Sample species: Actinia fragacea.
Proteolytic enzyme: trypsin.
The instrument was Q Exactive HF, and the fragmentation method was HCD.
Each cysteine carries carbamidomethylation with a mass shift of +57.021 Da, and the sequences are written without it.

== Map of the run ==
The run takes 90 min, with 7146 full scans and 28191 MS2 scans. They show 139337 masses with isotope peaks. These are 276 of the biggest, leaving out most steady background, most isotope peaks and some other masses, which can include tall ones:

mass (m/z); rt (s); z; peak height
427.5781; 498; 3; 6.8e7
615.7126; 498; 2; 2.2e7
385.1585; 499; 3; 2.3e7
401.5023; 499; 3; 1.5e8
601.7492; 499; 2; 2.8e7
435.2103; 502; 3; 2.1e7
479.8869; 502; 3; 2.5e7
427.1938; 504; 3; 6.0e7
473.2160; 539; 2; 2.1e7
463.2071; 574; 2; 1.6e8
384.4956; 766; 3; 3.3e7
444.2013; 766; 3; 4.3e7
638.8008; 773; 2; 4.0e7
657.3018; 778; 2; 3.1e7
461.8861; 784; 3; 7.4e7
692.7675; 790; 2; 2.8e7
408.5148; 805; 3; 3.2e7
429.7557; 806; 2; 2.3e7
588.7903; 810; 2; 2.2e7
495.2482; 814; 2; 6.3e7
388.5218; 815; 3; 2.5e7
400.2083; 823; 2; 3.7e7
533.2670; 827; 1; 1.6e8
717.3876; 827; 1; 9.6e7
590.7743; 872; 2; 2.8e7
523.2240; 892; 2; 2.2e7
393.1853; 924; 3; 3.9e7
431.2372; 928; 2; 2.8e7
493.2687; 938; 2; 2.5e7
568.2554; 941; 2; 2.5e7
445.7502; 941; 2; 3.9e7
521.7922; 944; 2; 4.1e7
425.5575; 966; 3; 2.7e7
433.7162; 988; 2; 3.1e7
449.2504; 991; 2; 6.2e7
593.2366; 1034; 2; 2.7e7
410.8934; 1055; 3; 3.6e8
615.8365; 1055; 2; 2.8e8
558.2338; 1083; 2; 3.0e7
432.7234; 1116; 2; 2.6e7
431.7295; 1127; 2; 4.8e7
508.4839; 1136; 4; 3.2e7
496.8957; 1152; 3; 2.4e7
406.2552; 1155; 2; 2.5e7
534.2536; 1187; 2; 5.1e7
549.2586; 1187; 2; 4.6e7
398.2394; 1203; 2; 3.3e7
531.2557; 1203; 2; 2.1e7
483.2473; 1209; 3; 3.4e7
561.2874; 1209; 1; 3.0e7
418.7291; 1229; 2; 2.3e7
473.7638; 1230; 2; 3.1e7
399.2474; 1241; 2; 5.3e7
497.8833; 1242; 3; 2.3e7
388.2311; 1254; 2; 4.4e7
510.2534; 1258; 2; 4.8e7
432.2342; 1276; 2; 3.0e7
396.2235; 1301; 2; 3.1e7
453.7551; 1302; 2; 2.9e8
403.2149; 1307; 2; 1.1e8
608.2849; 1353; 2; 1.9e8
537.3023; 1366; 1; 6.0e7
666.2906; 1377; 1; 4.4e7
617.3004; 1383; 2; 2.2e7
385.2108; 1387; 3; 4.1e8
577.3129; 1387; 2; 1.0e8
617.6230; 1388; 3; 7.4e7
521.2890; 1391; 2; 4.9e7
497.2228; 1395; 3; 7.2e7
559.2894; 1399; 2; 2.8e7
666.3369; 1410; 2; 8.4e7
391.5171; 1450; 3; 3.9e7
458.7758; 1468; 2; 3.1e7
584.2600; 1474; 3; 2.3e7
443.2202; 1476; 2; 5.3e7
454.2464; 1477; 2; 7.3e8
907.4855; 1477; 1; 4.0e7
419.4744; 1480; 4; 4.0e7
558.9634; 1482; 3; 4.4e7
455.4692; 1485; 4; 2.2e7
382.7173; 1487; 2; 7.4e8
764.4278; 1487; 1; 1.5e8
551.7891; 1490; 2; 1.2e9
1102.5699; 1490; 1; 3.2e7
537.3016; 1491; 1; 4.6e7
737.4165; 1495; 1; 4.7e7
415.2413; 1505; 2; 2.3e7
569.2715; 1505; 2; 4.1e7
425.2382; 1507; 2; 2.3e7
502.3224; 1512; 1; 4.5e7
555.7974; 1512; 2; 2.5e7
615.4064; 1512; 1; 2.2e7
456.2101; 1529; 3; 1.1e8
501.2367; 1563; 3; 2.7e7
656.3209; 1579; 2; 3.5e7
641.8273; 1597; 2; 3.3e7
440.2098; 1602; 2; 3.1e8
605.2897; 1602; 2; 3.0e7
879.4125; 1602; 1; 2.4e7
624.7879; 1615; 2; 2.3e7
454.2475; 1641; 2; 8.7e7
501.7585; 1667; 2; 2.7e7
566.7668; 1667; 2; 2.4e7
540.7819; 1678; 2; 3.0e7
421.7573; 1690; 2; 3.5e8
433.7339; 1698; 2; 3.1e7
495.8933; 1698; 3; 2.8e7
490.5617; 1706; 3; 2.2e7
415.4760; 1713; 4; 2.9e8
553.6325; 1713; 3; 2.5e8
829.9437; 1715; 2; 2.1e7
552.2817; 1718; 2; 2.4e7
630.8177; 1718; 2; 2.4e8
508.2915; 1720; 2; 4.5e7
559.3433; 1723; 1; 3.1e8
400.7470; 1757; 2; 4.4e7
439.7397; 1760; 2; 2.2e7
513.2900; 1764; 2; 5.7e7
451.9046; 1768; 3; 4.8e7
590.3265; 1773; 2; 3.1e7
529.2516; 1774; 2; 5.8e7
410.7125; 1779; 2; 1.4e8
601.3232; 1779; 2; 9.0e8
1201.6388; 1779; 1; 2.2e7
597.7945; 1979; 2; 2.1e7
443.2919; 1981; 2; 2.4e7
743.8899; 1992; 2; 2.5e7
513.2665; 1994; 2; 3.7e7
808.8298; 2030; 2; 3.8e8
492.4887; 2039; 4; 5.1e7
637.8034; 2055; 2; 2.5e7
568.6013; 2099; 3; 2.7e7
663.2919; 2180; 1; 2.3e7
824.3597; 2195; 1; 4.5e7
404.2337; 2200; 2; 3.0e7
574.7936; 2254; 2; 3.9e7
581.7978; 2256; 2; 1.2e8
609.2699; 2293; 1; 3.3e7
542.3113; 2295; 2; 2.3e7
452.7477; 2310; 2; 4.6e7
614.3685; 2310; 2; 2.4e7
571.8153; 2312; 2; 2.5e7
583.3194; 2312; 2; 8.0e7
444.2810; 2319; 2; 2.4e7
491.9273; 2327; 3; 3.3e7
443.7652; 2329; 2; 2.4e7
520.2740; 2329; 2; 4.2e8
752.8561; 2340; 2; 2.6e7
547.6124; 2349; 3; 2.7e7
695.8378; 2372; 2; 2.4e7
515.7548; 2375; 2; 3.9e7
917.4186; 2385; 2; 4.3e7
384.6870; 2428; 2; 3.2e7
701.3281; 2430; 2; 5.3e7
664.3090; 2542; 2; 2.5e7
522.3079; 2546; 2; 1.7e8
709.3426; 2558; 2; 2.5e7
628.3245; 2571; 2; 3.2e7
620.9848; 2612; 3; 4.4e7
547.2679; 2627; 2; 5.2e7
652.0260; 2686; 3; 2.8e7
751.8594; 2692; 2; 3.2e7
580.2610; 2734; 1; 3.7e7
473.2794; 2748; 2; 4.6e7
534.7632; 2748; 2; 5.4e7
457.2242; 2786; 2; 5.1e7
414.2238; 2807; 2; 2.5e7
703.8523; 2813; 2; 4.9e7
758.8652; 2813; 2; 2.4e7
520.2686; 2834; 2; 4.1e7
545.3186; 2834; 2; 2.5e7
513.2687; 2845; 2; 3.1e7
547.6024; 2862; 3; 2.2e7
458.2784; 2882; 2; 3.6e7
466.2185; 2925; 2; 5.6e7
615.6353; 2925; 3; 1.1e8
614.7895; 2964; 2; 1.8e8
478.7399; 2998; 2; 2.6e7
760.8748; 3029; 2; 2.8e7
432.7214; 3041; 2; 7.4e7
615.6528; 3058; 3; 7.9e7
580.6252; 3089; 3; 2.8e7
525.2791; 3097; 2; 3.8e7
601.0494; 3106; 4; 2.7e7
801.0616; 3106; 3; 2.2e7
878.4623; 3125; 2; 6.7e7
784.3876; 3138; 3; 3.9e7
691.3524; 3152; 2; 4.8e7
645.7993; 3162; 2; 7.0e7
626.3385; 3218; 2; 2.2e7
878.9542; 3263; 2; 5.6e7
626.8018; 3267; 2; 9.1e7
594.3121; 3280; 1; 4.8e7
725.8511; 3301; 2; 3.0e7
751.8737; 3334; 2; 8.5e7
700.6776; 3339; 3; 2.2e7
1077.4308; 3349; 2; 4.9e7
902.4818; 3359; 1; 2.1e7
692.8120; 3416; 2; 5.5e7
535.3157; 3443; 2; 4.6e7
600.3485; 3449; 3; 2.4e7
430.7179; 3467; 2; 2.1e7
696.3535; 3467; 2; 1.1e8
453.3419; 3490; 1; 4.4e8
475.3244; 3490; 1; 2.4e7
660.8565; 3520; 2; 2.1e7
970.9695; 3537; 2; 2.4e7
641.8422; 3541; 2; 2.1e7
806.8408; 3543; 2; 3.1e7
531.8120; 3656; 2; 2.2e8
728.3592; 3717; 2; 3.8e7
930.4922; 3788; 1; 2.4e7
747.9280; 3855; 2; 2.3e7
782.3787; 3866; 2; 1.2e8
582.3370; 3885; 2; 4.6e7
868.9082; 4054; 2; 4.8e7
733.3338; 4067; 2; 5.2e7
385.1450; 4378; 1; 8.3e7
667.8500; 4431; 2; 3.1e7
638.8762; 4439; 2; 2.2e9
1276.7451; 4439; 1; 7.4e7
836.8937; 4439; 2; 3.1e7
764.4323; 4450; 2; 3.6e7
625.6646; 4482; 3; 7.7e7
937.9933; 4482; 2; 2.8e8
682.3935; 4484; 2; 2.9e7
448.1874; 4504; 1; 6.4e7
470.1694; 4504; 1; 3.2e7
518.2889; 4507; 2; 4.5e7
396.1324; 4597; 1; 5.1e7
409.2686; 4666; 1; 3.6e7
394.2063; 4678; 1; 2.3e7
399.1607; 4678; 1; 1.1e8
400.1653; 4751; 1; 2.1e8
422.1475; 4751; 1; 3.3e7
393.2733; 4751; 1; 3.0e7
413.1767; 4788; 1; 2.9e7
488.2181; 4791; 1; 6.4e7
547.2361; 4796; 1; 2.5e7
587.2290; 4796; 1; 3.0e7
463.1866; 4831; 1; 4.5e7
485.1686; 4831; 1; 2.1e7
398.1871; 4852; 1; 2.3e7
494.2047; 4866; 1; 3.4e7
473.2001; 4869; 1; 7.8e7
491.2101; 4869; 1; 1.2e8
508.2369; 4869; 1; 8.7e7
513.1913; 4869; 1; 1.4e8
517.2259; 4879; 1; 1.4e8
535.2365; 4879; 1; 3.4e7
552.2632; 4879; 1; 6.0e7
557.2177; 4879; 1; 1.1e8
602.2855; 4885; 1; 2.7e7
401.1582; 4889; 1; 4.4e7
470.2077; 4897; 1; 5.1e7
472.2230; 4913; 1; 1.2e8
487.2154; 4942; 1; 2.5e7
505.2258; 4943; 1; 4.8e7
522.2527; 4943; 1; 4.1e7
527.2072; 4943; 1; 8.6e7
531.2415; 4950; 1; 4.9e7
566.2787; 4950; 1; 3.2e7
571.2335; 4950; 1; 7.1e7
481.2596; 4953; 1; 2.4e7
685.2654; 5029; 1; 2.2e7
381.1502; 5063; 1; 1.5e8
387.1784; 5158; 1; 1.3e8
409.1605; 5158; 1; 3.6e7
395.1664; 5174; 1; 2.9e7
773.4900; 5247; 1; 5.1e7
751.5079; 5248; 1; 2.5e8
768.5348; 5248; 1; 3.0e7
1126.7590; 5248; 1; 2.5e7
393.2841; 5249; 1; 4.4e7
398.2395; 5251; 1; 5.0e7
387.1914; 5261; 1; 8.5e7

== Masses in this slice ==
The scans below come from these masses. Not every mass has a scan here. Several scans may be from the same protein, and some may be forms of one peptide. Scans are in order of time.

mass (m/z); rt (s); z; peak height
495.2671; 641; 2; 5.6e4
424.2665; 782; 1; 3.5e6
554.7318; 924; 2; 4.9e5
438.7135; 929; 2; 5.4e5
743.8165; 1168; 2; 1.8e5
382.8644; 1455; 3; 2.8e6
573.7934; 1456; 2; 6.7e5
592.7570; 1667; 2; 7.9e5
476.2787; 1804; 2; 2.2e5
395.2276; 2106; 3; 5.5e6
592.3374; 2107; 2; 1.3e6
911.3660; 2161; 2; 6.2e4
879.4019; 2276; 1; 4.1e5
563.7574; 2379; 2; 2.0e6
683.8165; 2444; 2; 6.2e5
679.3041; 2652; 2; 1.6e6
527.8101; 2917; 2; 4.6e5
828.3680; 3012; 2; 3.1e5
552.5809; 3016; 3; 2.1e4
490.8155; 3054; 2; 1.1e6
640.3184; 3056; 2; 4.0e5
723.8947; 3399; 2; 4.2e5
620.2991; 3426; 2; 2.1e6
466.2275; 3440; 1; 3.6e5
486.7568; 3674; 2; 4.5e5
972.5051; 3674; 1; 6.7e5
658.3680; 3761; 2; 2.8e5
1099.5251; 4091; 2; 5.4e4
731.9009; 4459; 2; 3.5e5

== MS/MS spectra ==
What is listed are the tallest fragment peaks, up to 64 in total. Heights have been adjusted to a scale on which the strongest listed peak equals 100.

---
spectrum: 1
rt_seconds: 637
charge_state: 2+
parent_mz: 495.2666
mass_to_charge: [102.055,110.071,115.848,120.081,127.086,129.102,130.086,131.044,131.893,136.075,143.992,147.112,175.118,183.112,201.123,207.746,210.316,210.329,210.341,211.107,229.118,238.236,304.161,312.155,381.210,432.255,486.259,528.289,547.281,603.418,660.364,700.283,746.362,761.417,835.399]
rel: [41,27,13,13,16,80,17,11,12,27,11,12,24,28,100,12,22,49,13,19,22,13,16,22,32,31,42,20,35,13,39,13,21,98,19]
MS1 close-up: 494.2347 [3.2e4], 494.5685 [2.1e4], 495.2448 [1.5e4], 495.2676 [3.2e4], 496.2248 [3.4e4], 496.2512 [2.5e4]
Peptide call: EVTLDKER (0.99)
Source protein: Actin-like (LOC116303049, A0A6P8IPH7, Actinia tenebrosa)
Peak annotations:
a2	201.123
y6	761.417
prec-H2O(2+)	486.259
a1	102.055
y5	660.364
y4	547.281
y6(2+)	381.210
y3	432.255
y1	175.118
b3-H2O	312.155
b2	229.118
b2-H2O	211.107
y2	304.161

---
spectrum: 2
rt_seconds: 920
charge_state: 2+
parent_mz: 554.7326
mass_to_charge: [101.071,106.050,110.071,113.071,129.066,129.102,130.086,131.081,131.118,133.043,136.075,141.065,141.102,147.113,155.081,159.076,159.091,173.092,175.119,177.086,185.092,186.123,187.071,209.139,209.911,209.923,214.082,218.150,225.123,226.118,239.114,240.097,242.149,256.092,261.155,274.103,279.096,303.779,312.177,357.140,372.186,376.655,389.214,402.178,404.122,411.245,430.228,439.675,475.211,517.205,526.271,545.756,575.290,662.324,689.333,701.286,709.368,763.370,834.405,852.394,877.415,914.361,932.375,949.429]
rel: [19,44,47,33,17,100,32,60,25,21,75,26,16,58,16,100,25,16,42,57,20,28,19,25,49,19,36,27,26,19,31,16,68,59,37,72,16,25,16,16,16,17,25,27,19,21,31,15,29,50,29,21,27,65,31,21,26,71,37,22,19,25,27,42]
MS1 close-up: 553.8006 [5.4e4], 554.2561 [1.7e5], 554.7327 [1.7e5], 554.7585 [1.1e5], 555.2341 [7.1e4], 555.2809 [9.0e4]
Peptide call: LQCDPSSGSAS (0.99)
Source protein: Neurocalcin homolog isoform X1 (LOC116305731, A0A6P8IWQ5, Actinia tenebrosa)
Peak annotations:
y2-H2O	159.076
b2	242.149
y2	177.086
b4	517.205
y1	106.050
b3	402.178
b9	932.375
b2-NH3	225.123
b9-H2O	914.361
imm. C(cam)	133.043
b6	701.286
imm. Q	101.071
QCD internal	404.122

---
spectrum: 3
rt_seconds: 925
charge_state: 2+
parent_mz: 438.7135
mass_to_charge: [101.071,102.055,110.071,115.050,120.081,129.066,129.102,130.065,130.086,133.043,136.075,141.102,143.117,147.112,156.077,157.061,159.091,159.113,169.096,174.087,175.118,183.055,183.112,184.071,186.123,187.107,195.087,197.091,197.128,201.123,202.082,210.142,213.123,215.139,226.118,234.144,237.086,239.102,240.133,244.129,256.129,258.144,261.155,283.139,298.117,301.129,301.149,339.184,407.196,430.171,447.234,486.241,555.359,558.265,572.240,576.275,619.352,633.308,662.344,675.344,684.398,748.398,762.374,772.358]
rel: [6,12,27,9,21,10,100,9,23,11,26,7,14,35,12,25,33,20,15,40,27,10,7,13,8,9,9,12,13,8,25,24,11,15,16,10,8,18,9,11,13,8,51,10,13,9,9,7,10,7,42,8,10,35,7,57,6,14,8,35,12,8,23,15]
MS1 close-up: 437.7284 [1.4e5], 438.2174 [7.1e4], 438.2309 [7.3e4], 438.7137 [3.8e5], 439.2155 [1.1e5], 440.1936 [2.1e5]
Peptide call: NSVEWNK (0.99)
Source protein: Uncharacterized protein LOC116291117 (LOC116291117, A0A6P8HCD2, Actinia tenebrosa)
Peak annotations:
y1-H2O	129.102
y4	576.275
y2	261.155
y3	447.234
a2	174.087
y4-H2O	558.265
y1	147.112
y5	675.344
imm. W	159.091
b2	202.082
y6	762.374
y1-NH3	130.086
b2-H2O	184.071
imm. E	102.055
y2-NH3	244.129
b3-H2O	283.139
b3	301.149
EWN internal	430.171

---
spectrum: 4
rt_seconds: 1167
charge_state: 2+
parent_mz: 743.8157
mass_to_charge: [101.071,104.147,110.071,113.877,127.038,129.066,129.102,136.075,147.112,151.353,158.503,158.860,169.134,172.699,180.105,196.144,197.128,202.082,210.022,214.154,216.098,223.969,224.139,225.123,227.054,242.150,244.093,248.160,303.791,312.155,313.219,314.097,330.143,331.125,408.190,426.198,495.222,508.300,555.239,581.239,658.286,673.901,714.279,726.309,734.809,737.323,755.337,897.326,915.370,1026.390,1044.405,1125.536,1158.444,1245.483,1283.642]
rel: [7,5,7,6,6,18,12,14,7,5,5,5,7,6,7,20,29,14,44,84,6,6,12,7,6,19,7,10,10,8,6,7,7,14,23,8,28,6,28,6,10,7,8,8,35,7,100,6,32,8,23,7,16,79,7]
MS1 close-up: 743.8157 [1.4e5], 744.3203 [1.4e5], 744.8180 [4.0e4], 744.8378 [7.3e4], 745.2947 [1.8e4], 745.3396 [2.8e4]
Peptide call: QISNECPYSCTK (0.99)
Source protein: Uncharacterized protein LOC116291117 (LOC116291117, A0A6P8HCD2, Actinia tenebrosa)
Peak annotations:
y6	755.337
a2	214.154
y10	1245.483
prec-H2O(2+)	734.809
y7	915.370
b5-NH3	555.239
y4	495.222
y3	408.190
y8	1044.405
b2	242.150
y9	1158.444
SNE internal	331.125
imm. Y	136.075
SN internal	202.082
b2-H2O	224.139
y1-H2O	129.102
y5	658.286
y2	248.160
b4-NH3	426.198
y8-H2O	1026.390
b6-H2O	714.279
b3-NH3	312.155
b2-NH3	225.123
y6-H2O	737.323
y1	147.112
NE internal	244.093
a1	101.071
NE-CO internal	216.098

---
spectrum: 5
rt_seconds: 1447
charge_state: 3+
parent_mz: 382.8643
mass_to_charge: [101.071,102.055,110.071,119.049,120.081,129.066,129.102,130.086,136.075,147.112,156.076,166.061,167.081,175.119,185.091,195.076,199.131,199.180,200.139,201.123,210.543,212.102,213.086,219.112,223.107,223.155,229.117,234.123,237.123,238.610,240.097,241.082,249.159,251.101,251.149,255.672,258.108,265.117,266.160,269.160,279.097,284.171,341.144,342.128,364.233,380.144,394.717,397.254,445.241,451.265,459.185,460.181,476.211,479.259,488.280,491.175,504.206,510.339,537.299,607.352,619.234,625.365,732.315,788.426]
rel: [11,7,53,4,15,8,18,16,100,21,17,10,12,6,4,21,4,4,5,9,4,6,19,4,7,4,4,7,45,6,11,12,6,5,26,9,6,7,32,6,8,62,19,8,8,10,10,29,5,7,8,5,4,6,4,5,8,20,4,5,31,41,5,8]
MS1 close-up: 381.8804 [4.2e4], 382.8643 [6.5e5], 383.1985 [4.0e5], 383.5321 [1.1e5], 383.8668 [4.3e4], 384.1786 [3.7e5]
Peptide call: QETYDLIHK (0.99)
Source protein: Uncharacterized protein LOC116302668 (LOC116302668, A0A6P8IM20, Actinia tenebrosa)
Peak annotations:
imm. Y	136.075
y2	284.171
imm. H	110.071
TY-CO internal	237.123
y5	625.365
y2-H2O	266.160
b5-H2O	619.234
y3	397.254
IH internal	251.149
y1	147.112
y4	510.339
b3-H2O	341.144
y1-H2O	129.102
y1-NH3	130.086
b2-NH3	241.082
a1	101.071
b2-H2O	240.097
y6(2+)	394.717
TYD internal	380.144
DL-CO internal	201.123
y4(2+)	255.672
y6	788.426
b3-NH3	342.128
YD internal	279.097
b4-H2O	504.206
LIH internal	364.233
imm. E	102.055
TY internal	265.117
b2	258.108
DLIH internal	479.259
b6-H2O	732.315
y7(2+)	445.241
YD-CO internal	251.101
y5-H2O	607.352
IH-CO internal	223.155
DL internal	229.117
y3(2+)	199.131

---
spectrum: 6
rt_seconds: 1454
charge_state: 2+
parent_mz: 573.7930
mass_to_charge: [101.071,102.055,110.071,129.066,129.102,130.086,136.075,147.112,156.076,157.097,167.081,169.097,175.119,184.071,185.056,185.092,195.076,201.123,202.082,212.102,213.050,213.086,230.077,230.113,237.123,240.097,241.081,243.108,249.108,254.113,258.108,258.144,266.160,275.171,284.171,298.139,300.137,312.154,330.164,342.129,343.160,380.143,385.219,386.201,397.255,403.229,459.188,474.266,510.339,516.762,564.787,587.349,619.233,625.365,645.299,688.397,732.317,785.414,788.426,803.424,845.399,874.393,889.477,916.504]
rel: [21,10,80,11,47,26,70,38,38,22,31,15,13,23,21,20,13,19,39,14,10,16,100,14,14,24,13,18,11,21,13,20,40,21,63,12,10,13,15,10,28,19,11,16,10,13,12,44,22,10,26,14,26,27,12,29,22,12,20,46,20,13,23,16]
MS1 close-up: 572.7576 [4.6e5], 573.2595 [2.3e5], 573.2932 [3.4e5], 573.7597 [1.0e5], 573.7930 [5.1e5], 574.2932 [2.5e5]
Same neutral mass as scan 5, at another charge and at about the same time. Recurring here: scan 5's b2, y1, y2, y3, y4, y5 and y6.
Peptide call: QETYDLIHK (0.99)
Source protein: Uncharacterized protein LOC116302668 (LOC116302668, A0A6P8IM20, Actinia tenebrosa)
Peak annotations:
imm. H	110.071
imm. Y	136.075
y2	284.171
y1-H2O	129.102
y2-H2O	266.160
y1	147.112
y5	625.365
b5-H2O	619.233
prec-H2O(2+)	564.787
y1-NH3	130.086
b2-H2O	240.097
y7	889.477
b6-H2O	732.317
y4	510.339
a1	101.071
y6	788.426
b7-H2O	845.399
TYD internal	380.143
y6-NH3(2+)	386.201
a2	230.113
b2-NH3	241.081
b2	258.108
b3-NH3	342.129
imm. E	102.055
y3	397.255

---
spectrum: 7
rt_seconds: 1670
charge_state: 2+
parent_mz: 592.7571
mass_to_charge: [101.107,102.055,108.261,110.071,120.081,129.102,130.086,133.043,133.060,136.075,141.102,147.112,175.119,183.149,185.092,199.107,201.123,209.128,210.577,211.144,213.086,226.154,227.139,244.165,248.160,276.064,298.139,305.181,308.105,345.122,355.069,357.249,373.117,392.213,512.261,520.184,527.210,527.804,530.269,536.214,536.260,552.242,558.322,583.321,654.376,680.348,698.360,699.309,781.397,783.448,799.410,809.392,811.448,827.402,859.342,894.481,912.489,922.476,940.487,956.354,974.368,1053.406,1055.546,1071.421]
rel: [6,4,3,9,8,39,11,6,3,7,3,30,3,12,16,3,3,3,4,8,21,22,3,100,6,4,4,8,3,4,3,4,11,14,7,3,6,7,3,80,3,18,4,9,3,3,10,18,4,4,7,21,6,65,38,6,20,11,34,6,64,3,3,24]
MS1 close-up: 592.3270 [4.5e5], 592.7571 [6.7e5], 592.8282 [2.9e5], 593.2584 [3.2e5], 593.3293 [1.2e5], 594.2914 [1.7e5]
Peptide call: LPDCFCSGTK (0.99)
Source protein: Uncharacterized protein LOC116302668 (LOC116302668, A0A6P8IM20, Actinia tenebrosa)
Peak annotations:
y9(2+)	536.214
y8	974.368
y1-H2O	129.102
y7	859.342
y1	147.112
y9	1071.421
PD internal	213.086
y5	552.242
y6	699.309
PD-CO internal	185.092
y4	392.213
a2	183.149
PDC internal	373.117
y1-NH3	130.086
b2	211.144
imm. F	120.081
y3	305.181
imm. K	101.107
y9-H2O(2+)	527.210
imm. C(cam)	133.043
y2	248.160
y8-H2O	956.354
DC internal	276.064
y9-H2O	1053.406
CF internal	308.105
PDCF internal	520.184

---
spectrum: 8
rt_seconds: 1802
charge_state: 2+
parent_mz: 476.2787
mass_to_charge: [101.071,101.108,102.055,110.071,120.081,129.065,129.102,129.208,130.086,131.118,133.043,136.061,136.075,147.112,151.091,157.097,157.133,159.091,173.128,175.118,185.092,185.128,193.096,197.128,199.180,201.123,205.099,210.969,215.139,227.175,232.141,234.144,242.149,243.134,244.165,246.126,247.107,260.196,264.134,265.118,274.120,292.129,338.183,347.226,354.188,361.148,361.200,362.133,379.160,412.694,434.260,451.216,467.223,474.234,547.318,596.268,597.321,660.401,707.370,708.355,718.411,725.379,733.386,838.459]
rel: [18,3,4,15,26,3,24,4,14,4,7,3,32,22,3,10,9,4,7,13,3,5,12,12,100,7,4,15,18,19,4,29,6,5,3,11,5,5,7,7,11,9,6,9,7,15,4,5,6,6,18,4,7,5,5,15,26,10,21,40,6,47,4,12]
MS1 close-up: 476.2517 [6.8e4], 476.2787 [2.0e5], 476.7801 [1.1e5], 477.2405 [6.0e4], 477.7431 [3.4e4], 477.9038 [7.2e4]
Peptide call: LIQYSISK (0.99)
Source protein: Actin-like (LOC116303049, A0A6P8IPH7, Actinia tenebrosa)
Peak annotations:
a2	199.180
y6	725.379
y6-NH3	708.355
imm. Y	136.075
y2	234.144
y5	597.321
y1-H2O	129.102
y1	147.112
y6-H2O	707.370
b2	227.175
imm. Q	101.071
y4	434.260
QYS-H2O internal	361.148
y1-NH3	130.086
y7	838.459
QY internal	292.129
y3	347.226
QY-CO internal	264.134
y6-H2O(2+)	354.188
SI internal	201.123
SI-CO internal	173.128
IQ internal	242.149
QYS internal	379.160
b6	718.411
YSIS internal	451.216
imm. K	101.108

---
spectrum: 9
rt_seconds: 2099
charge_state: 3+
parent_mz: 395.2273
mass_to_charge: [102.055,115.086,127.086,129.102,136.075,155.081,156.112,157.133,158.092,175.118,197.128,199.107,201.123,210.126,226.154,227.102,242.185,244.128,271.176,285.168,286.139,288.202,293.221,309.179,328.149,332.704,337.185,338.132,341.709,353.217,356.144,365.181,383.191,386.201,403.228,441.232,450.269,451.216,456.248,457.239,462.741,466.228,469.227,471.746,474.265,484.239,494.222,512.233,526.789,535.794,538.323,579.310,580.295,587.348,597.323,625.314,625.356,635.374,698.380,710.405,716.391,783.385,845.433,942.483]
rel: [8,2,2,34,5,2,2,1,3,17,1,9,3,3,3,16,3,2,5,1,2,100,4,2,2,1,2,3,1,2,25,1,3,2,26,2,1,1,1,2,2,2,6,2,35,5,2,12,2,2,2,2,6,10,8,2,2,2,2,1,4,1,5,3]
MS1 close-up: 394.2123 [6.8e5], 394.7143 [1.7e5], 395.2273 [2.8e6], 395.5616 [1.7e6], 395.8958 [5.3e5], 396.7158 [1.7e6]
Peptide call: LKPEELADLR (0.99)
Source protein: Neurocalcin homolog isoform X1 (LOC116305731, A0A6P8IWQ5, Actinia tenebrosa)
Peak annotations:
y2	288.202
y4	474.265
y3	403.228
PEE internal	356.144
y1	175.118
PE internal	227.102
y5	587.348
PE-CO internal	199.107
b5	597.323
imm. E	102.055
PEEL internal	469.227
b5-NH3	580.295
y2-NH3	271.176
KPEE internal	484.239
y7	845.433
y6	716.391
y8	942.483
y1-NH3	158.092
b2	242.185
KP internal	226.154
PEE-H2O internal	338.132
y9(2+)	535.794
y8(2+)	471.746
y9-H2O(2+)	526.789
y6-H2O	698.380
y3-NH3	386.201
y8-H2O(2+)	462.741
b5-H2O	579.310
y4-NH3	457.239
b4-H2O	450.269
b6	710.405

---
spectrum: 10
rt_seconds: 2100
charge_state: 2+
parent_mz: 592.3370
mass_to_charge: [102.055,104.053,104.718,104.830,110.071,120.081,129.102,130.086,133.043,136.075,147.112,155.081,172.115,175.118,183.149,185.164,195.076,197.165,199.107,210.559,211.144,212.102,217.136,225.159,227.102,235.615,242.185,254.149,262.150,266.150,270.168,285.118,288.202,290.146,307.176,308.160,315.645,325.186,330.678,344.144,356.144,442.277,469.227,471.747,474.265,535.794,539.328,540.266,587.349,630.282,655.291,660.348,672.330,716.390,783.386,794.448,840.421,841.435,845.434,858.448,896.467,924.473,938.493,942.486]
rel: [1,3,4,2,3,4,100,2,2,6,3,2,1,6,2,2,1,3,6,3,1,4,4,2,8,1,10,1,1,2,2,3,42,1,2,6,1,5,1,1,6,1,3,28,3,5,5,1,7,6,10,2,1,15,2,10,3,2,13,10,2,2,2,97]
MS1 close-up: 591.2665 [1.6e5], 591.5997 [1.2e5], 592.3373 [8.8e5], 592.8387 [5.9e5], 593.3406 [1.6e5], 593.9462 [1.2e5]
The same neutral mass as scan 9, in a different charge state and at about the same time. Shared peaks include that scan's y2, y4, y5, y6, y7, y8, y8(2+) and y9(2+).
Peptide call: LKPEELADLR (0.99)
Source protein: Neurocalcin homolog isoform X1 (LOC116305731, A0A6P8IWQ5, Actinia tenebrosa)
Peak annotations:
y8	942.486
y2	288.202
y8(2+)	471.747
y6	716.390
y7	845.434
b2	242.185
PEELAD internal	655.291
PE internal	227.102
y5	587.349
PE-CO internal	199.107
PEE internal	356.144
y1	175.118
y9(2+)	535.794
PEEL internal	469.227
y4	474.265
b2-NH3	225.159
b8	896.467
y8-H2O	924.473
imm. E	102.055
PEELA internal	540.266

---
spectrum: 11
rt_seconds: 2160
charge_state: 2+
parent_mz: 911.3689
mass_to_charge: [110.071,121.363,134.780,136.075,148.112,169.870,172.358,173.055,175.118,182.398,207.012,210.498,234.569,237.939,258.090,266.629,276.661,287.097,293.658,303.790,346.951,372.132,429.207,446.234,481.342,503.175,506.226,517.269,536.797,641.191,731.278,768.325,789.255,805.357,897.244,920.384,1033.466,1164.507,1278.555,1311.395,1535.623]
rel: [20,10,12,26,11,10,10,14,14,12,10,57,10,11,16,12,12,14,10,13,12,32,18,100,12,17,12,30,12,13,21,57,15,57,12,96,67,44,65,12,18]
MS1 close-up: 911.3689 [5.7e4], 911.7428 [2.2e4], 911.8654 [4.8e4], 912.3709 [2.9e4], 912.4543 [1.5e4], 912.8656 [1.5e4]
Peptide call: N(deam)GNPCNMIDGCAAPSSR (0.95)
Source protein: Uncharacterized protein LOC116302668 (LOC116302668, A0A6P8IM20, Actinia tenebrosa)
Peak annotations:
y4	446.234
y9	920.384
y10	1033.466
y12	1278.555
y14(2+)	768.325
y8	805.357
y11	1164.507
NPC internal	372.132
y5	517.269
PCNMID internal	731.278
y4-NH3	429.207
y14	1535.623
PCNM internal	503.175
PC internal	258.090
b7	789.255
b2	173.055
y1	175.118
b3	287.097
b6-NH3	641.191

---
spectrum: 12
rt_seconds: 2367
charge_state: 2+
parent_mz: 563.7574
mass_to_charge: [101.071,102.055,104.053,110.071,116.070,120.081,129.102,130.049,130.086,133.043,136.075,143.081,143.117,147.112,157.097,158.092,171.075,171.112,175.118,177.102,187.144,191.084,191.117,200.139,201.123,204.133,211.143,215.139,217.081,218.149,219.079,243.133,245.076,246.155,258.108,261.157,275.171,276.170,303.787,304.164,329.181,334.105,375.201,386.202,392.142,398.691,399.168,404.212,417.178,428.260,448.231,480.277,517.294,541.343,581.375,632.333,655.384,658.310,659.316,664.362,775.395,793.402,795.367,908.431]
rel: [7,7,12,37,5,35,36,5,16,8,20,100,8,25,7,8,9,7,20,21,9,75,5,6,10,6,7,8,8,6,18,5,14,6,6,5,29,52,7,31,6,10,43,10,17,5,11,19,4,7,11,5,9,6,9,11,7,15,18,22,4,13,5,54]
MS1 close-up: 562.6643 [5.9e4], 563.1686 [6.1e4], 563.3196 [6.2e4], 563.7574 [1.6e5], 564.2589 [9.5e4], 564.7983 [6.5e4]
Peptide call: SMDEFIEGAK (0.99)
Source protein: Neurocalcin homolog isoform X1 (LOC116305731, A0A6P8IWQ5, Actinia tenebrosa)
Peak annotations:
a2	191.084
y8	908.431
y1-H2O	129.102
imm. F	120.081
y3	275.171
y1	147.112
y6	664.362
y4	404.212
b2	219.079
DEF internal	392.142
y1-NH3	130.086
y7	793.402
imm. M	104.053
b3	334.105
y2-NH3	201.123
y4-H2O	386.202
y5	517.294
imm. E	102.055
y2	218.149
y2-H2O	200.139
EGA internal	258.108
y7-H2O	775.395

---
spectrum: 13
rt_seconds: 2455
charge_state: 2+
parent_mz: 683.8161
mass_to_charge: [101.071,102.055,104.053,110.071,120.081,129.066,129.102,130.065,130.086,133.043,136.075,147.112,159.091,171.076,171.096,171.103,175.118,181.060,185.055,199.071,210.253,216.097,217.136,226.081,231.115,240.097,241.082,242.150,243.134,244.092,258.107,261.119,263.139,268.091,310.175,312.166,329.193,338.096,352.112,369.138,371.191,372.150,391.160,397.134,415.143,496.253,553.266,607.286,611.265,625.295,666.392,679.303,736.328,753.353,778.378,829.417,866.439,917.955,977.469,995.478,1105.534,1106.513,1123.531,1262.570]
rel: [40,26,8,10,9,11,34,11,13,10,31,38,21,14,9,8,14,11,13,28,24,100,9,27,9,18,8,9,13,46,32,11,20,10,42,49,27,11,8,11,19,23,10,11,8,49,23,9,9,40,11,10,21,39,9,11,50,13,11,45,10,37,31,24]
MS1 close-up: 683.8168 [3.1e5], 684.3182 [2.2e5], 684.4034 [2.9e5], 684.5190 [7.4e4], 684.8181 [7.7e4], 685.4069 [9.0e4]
Peptide call: NEQELQEWYK (0.99)
Source protein: Neurocalcin homolog isoform X1 (LOC116305731, A0A6P8IWQ5, Actinia tenebrosa)
Peak annotations:
a2	216.097
y6	866.439
y3	496.253
b2	244.092
y7	995.478
y2	310.175
imm. Q	101.071
y4	625.295
y5	753.353
y1	147.112
y8-NH3	1106.513
y1-H2O	129.102
EQ internal	258.107
imm. Y	136.075
y8	1123.531
b2-H2O	226.081
imm. E	102.055
y8-H2O(2+)	553.266
b3	372.150
imm. W	159.091
y5-NH3	736.328
QEL internal	371.191
EQ-H2O internal	240.097
y1-NH3	130.086
EL internal	243.134
y7-H2O	977.469
y8-H2O	1105.534
y4-H2O	607.286
LQ internal	242.150

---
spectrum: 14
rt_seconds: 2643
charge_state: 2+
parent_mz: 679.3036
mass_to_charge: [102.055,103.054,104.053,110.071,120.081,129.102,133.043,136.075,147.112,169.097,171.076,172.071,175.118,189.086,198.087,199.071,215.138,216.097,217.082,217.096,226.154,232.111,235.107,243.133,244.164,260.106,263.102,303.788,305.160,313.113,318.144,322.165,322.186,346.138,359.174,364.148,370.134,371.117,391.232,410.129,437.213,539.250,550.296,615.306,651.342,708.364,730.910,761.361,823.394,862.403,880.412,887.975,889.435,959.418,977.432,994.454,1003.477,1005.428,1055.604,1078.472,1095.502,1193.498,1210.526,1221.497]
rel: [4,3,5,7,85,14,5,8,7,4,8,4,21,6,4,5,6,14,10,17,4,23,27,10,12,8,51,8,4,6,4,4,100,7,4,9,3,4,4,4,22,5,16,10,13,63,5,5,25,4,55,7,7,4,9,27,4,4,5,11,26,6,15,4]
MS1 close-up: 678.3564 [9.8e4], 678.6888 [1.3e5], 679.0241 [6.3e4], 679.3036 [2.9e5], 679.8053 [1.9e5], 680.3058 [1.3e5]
Peptide call: FDTNGDGTIDFR (0.99)
Source protein: Neurocalcin homolog isoform X1 (LOC116305731, A0A6P8IWQ5, Actinia tenebrosa)
Peak annotations:
y2	322.186
imm. F	120.081
y6	708.364
y8	880.412
b2	263.102
y9	994.454
a2	235.107
y10	1095.502
y7	823.394
y3	437.213
y1	175.118
y4	550.296
y11	1210.526
TN internal	216.097
y5	651.342
y10-NH3	1078.472
DT internal	217.082
b3	364.148
y9-NH3	977.432
b3-H2O	346.138
TI internal	215.138
DT-CO internal	189.086
y11-NH3	1193.498
y10-H2O(2+)	539.250
DT-H2O internal	199.071
y8-H2O	862.403
NG internal	172.071
y2-NH3	305.160
TN-H2O internal	198.087

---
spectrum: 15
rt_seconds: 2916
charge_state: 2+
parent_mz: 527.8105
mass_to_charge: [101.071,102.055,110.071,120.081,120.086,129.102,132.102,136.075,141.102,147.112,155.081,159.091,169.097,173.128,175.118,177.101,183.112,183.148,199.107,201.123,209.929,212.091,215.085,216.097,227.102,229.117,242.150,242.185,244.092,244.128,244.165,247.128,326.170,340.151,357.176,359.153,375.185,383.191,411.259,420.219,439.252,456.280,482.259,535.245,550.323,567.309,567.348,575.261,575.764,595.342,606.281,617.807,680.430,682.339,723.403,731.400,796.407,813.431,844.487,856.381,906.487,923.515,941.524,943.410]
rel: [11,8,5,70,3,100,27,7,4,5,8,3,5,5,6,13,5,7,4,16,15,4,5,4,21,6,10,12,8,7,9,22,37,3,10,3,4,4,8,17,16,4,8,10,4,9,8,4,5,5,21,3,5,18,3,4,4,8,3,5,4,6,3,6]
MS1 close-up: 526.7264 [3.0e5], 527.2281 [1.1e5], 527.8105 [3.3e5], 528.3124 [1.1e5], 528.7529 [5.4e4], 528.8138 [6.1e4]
Peptide call: LKPEVLQDL (0.99)
Source protein: a variant or close relative of Neurocalcin homolog isoform X1 (LOC116305731, A0A6P8IWQ5, Actinia tenebrosa)
Peak annotations:
y1	132.102
y2	247.128
b2	242.185
imm. Q	101.071
y3-H2O	357.176
imm. E	102.055
b5	567.348
y7	813.431
b8	923.515
y2-H2O	229.117
b6	680.430
y3	375.185
b8-NH3	906.487
y7-NH3	796.407
b5-NH3	550.323
y8	941.524

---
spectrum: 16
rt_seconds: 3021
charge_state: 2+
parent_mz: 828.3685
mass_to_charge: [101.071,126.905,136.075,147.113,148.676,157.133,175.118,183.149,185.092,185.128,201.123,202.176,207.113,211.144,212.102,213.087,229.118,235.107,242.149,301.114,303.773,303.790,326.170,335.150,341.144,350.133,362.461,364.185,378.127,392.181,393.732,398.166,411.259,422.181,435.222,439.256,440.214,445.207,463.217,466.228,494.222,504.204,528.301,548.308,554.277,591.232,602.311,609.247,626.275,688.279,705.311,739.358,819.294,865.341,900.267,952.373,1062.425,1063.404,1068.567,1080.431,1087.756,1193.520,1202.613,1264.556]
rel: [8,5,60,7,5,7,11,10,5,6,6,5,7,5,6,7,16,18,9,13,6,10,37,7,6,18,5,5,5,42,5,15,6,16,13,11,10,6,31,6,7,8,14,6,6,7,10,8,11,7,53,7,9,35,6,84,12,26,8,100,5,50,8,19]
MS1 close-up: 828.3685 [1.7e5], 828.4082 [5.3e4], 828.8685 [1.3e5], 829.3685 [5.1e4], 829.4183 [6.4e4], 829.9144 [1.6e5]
Peptide call: LDYAIQSCPWSCR (0.99)
Source protein: Uncharacterized protein LOC116291117 (LOC116291117, A0A6P8HCD2, Actinia tenebrosa)
Peak annotations:
y8	1080.431
y7	952.373
imm. Y	136.075
y5	705.311
y9	1193.520
b3	392.181
y6	865.341
b4	463.217
y8-NH3	1063.404
y10	1264.556
YA internal	235.107
DYA internal	350.133
y3	422.181
b2	229.118
a4	435.222
y8-H2O	1062.425
y1	175.118
IQ internal	242.149
imm. Q	101.071
y5-NH3	688.279
YA-CO internal	207.113
y4-NH3	591.232
y2	335.150
AI-CO internal	157.133
a2	201.123
b4-H2O	445.207
AI internal	185.128
a3	364.185

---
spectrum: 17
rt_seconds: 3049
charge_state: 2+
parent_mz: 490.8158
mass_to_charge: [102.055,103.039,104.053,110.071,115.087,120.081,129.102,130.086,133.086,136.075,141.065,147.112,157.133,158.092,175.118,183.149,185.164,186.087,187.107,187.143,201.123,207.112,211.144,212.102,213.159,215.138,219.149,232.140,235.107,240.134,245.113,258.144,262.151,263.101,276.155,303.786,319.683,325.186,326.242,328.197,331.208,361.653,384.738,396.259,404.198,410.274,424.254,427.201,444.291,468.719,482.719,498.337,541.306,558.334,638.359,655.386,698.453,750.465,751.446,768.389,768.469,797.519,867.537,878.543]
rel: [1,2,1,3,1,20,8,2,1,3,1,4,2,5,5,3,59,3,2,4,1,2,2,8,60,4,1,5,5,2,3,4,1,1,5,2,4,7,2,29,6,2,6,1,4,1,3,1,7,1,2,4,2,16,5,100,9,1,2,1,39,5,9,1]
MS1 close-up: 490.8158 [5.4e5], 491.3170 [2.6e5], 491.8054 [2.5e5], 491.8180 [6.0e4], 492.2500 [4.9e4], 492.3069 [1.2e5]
Peptide call: IVLPNIVGR (0.99)
Source protein: Actin-like (LOC116303049, A0A6P8IPH7, Actinia tenebrosa)
Peak annotations:
y6	655.386
b2	213.159
a2	185.164
y7	768.469
y6(2+)	328.197
y5	558.334
y8	867.537
PN internal	212.102
LPN internal	325.186
y4	444.291
y7(2+)	384.738
y3	331.208
y1	175.118
y2	232.140
y1-NH3	158.092
y6-NH3	638.359
y6-NH3(2+)	319.683
VLPN internal	424.254
LP-CO internal	183.149
y7-NH3	751.446
b3	326.242
LP internal	211.144
y5-NH3	541.306

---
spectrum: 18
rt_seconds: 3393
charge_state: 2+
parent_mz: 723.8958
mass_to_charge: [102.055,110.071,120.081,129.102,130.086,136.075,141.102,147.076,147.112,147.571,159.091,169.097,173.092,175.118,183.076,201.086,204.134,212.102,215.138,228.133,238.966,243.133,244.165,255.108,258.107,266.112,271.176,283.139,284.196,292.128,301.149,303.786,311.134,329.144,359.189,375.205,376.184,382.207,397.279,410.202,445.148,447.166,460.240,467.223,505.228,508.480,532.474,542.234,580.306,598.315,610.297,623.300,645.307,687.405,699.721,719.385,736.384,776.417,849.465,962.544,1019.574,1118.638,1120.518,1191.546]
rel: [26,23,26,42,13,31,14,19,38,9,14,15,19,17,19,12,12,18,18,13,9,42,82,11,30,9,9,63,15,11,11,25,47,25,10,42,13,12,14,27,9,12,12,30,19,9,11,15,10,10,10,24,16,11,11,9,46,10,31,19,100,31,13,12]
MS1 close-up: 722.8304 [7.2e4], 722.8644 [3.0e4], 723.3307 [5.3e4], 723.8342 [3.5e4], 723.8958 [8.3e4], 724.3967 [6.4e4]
Peptide call: EAGAVGLILYTDPK (0.99)
Source protein: Aminopeptidase NAALADL1 (LOC116299362, A0A6P8I5P1, Actinia tenebrosa)
Peak annotations:
y9	1019.574
y2	244.165
b4-H2O	311.134
y6	736.384
y1-H2O	129.102
y1	147.112
y10	1118.638
imm. Y	136.075
y7	849.465
b3	258.107
b6-H2O	467.223
b5-H2O	410.202
a1	102.055
b4	329.144
y5	623.300
y8	962.544
a2	173.092
b2-H2O	183.076
GLI internal	284.196
GLIL internal	397.279
GAV internal	228.133
y1-NH3	130.086
y4	460.240
b2	201.086
a4	301.149
b7-H2O	580.306
b7	598.315
y3	359.189

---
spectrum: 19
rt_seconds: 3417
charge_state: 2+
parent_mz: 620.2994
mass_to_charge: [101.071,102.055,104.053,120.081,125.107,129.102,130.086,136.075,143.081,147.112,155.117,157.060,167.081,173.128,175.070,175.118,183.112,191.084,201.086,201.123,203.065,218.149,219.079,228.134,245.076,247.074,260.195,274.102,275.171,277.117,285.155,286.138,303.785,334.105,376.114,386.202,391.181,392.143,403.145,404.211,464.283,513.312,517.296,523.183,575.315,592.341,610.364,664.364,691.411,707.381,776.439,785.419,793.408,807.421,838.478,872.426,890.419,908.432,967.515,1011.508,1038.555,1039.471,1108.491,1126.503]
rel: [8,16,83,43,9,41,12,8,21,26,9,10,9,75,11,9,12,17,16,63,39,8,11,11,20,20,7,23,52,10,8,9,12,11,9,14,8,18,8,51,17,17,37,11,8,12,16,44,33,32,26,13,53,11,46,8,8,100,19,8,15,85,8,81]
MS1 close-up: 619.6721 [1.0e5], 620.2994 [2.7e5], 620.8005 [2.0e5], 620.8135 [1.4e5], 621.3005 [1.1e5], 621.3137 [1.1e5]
Against scan 12, this peptide measures about 113.08 Da heavier. Shared peaks include scan 12's y1, y2, y3, y4, y5, y6, y7 and y8.
Peptide call: LSMDEFIEGAK (0.99)
Source protein: Neurocalcin homolog isoform X1 (LOC116305731, A0A6P8IWQ5, Actinia tenebrosa)
Peak annotations:
y8	908.432
y9	1039.471
imm. M	104.053
y10	1126.503
a2	173.128
b2	201.123
y7	793.408
y3	275.171
y4	404.211
y6	664.364
imm. F	120.081
y1-H2O	129.102
y5	517.296
y1	147.112
DE internal	245.076
MD internal	247.074
DEF internal	392.143
SM-CO internal	191.084
imm. E	102.055
y4-H2O	386.202
b2-H2O	183.112
y1-NH3	130.086
SM internal	219.079
MDEF internal	523.183
SMD internal	334.105
EF internal	277.117
MDE internal	376.114
y10-H2O	1108.491
y2	218.149
y8-H2O	890.419

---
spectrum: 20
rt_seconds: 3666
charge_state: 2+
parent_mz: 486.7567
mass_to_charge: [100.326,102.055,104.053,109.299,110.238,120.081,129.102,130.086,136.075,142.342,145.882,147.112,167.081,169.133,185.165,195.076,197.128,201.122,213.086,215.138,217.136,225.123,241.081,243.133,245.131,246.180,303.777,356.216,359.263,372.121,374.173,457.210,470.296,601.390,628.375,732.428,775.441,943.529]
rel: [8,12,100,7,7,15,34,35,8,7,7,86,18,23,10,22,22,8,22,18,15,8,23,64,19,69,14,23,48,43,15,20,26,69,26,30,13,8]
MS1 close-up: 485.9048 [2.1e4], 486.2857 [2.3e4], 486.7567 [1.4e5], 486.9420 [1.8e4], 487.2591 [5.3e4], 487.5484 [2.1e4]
Peptide call: (pyro)-QEMLEIVK (0.99)
Source protein: Neurocalcin homolog isoform X1 (LOC116305731, A0A6P8IWQ5, Actinia tenebrosa)
Peak annotations:
imm. M	104.053
y1	147.112
y2	246.180
y5	601.390
LE internal	243.133
y3	359.263
b3	372.121
y1-NH3	130.086
y1-H2O	129.102
y6	732.428
y4-H2O	470.296
b2	241.081
LEI internal	356.216
a2	213.086
ML internal	245.131
LE-CO internal	215.138
ML-CO internal	217.136
EML internal	374.173
imm. E	102.055
LE-H2O internal	225.123

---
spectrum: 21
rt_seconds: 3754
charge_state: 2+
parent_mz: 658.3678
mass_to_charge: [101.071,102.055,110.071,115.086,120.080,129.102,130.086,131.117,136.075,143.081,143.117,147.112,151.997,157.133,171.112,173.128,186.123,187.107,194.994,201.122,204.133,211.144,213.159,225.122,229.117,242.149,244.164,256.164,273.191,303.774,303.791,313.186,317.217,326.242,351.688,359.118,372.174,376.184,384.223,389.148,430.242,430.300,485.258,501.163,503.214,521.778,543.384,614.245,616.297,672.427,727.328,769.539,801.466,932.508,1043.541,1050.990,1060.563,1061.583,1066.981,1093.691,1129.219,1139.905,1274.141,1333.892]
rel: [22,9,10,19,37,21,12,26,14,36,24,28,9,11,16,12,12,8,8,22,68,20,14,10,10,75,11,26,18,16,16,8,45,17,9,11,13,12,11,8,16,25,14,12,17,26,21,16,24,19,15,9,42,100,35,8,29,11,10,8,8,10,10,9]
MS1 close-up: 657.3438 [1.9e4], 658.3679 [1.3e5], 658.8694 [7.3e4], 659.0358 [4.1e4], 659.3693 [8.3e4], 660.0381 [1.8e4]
Peptide call: AALQMEELLIGK (0.99)
Source protein: Uncharacterized protein LOC116298201 (LOC116298201, A0A6P8I1M4, Actinia tenebrosa)
Peak annotations:
y8	932.508
LQ internal	242.149
y2	204.133
y3	317.217
y7	801.466
b2	143.081
y9-NH3	1043.541
y9	1060.563
y1	147.112
y9-H2O(2+)	521.778
b3	256.164
y4	430.300
IG-CO internal	143.117
imm. Q	101.071
y1-H2O	129.102
y5	543.384
a2	115.086
y6	672.427
MEEL internal	503.214
IG internal	171.112
EELL internal	485.258
EEL internal	372.174
y1-NH3	130.086
y2-H2O	186.123
b4	384.223
imm. E	102.055
ALQ internal	313.186
QME internal	389.148
y2-NH3	187.107

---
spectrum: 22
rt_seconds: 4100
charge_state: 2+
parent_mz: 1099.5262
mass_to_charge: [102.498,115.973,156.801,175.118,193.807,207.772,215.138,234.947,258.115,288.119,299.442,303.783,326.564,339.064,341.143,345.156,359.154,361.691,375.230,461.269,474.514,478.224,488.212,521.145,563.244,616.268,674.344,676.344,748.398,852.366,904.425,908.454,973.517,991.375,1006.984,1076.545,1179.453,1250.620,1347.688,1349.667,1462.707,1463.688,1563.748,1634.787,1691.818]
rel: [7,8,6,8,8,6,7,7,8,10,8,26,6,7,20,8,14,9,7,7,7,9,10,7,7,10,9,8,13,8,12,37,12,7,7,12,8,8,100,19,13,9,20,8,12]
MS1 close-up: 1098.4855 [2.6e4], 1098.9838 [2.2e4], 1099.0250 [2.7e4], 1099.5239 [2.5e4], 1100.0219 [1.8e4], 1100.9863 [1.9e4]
Peptide call: DATAFGATN(deam)PSSGTAVLMETVR picked at isotope +1 (0.90)
Source protein: Aminopeptidase NAALADL1 (LOC116299362, A0A6P8I5P1, Actinia tenebrosa)
Peak annotations:
y13	1347.688
b4-H2O	341.143
y15	1563.748
b4	359.154
y14	1462.707
y6	748.398
y17	1691.818
b3	288.119
b5-H2O	488.212
b7-H2O	616.268
y13(2+)	674.344
y16	1634.787
y1	175.118
y12	1250.620
y3	375.230
b6	563.244

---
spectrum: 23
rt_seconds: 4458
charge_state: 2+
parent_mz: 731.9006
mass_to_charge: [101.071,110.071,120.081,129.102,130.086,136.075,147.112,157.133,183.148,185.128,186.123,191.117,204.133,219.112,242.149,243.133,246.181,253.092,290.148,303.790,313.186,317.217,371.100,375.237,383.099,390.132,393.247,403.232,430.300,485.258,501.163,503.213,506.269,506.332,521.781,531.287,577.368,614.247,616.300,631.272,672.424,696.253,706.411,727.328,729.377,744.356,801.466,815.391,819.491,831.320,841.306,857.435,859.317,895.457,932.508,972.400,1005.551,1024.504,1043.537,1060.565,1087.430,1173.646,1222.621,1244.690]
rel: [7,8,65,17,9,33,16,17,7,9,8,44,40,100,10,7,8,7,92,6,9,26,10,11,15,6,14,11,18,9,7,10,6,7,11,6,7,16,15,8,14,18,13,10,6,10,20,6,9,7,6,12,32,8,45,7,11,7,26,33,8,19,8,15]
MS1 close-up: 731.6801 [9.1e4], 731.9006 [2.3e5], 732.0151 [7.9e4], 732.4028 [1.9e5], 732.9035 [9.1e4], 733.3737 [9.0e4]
Compared with scan 21, this peptide measures about 147.07 Da heavier. Recurring here: scan 21's y1, y2, y3, y4, y6, y7, y8 and y9. Shifted by that mass: scan 21's b2 to 290.148 (b3 here), b3 to 403.232 (b4 here), b4 to 531.287 (b5 here).
Peptide call: FAALQMEELLIGK (0.99)
Source protein: Uncharacterized protein LOC116298201 (LOC116298201, A0A6P8I1M4, Actinia tenebrosa)
Peak annotations:
b2	219.112
b3	290.148
imm. F	120.081
y8	932.508
a2	191.117
y2	204.133
y9	1060.565
y3	317.217
y9-NH3	1043.537
y7	801.466
y10	1173.646
y4	430.300
AL-CO internal	157.133
y1-H2O	129.102
y1	147.112
y11	1244.690
y6	672.424
a4	375.237
b4	403.232
y9-H2O(2+)	521.781
LQ internal	242.149
MEEL internal	503.213
ALQ internal	313.186
EELL internal	485.258
AL internal	185.128
y1-NH3	130.086
y2-H2O	186.123
imm. Q	101.071
EL internal	243.133
MEE internal	390.132
b5	531.287

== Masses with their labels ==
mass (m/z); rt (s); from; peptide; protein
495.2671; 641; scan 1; EVTLDKER; Actin-like (A0A6P8IPH7)
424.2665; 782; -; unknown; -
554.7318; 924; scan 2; LQCDPSSGSAS; Neurocalcin homolog isoform X1 (A0A6P8IWQ5)
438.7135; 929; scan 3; NSVEWNK; Uncharacterized protein LOC116291117 (A0A6P8HCD2)
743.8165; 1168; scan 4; QISNECPYSCTK; Uncharacterized protein LOC116291117 (A0A6P8HCD2)
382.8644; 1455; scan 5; QETYDLIHK; Uncharacterized protein LOC116302668 (A0A6P8IM20)
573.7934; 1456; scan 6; QETYDLIHK; Uncharacterized protein LOC116302668 (A0A6P8IM20)
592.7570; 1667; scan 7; LPDCFCSGTK; Uncharacterized protein LOC116302668 (A0A6P8IM20)
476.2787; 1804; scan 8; LIQYSISK; Actin-like (A0A6P8IPH7)
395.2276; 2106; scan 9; LKPEELADLR; Neurocalcin homolog isoform X1 (A0A6P8IWQ5)
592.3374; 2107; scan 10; LKPEELADLR; Neurocalcin homolog isoform X1 (A0A6P8IWQ5)
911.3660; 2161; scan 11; N(deam)GNPCNMIDGCAAPSSR; Uncharacterized protein LOC116302668 (A0A6P8IM20)
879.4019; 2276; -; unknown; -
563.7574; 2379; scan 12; SMDEFIEGAK; Neurocalcin homolog isoform X1 (A0A6P8IWQ5)
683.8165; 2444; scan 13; NEQELQEWYK; Neurocalcin homolog isoform X1 (A0A6P8IWQ5)
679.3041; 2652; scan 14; FDTNGDGTIDFR; Neurocalcin homolog isoform X1 (A0A6P8IWQ5)
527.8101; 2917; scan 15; LKPEVLQDL; a variant or close relative of Neurocalcin homolog isoform X1 (A0A6P8IWQ5)
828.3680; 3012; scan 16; LDYAIQSCPWSCR; Uncharacterized protein LOC116291117 (A0A6P8HCD2)
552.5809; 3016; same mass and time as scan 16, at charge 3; LDYAIQSCPWSCR; Uncharacterized protein LOC116291117 (A0A6P8HCD2)
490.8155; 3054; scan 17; IVLPNIVGR; Actin-like (A0A6P8IPH7)
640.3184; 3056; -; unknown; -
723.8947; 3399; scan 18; EAGAVGLILYTDPK; Aminopeptidase NAALADL1 (A0A6P8I5P1)
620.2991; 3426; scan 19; LSMDEFIEGAK; Neurocalcin homolog isoform X1 (A0A6P8IWQ5)
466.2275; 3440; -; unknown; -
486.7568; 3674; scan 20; (pyro)-QEMLEIVK; Neurocalcin homolog isoform X1 (A0A6P8IWQ5)
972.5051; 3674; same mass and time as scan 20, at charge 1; (pyro)-QEMLEIVK; Neurocalcin homolog isoform X1 (A0A6P8IWQ5)
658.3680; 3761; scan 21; AALQMEELLIGK; Uncharacterized protein LOC116298201 (A0A6P8I1M4)
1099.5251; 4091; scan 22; DATAFGATN(deam)PSSGTAVLMETVR picked at isotope +1; Aminopeptidase NAALADL1 (A0A6P8I5P1)
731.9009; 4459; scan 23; FAALQMEELLIGK; Uncharacterized protein LOC116298201 (A0A6P8I1M4)

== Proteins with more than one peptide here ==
- Scans 1, 8 and 17: 3 peptides of Actin-like (LOC116303049, A0A6P8IPH7, Actinia tenebrosa). These scans cover residues 25-33, 220-227 and 250-257 of its 350 residues.
- Scans 2, 9, 10, 12, 13, 14, 15, 19 and 20: 8 peptides of Neurocalcin homolog isoform X1 (LOC116305731, A0A6P8IWQ5, Actinia tenebrosa) or of its close relatives.
- Scans 3, 4 and 16: 3 peptides of Uncharacterized protein LOC116291117 (LOC116291117, A0A6P8HCD2, Actinia tenebrosa). These scans cover residues 219-225, 253-265 and 341-352 of its 1418 residues.
- Scans 5, 6, 7 and 11: 3 peptides of Uncharacterized protein LOC116302668 (LOC116302668, A0A6P8IM20, Actinia tenebrosa). These scans cover residues 37-46 and 240-265 of its 382 residues.
- Scans 18 and 22: 2 peptides of Aminopeptidase NAALADL1 (LOC116299362, A0A6P8I5P1, Actinia tenebrosa). These scans cover residues 237-250 and 392-413 of its 758 residues.
- Scans 21 and 23: 2 peptides of Uncharacterized protein LOC116298201 (LOC116298201, A0A6P8I1M4, Actinia tenebrosa). These scans cover residues 504-516 of its 589 residues.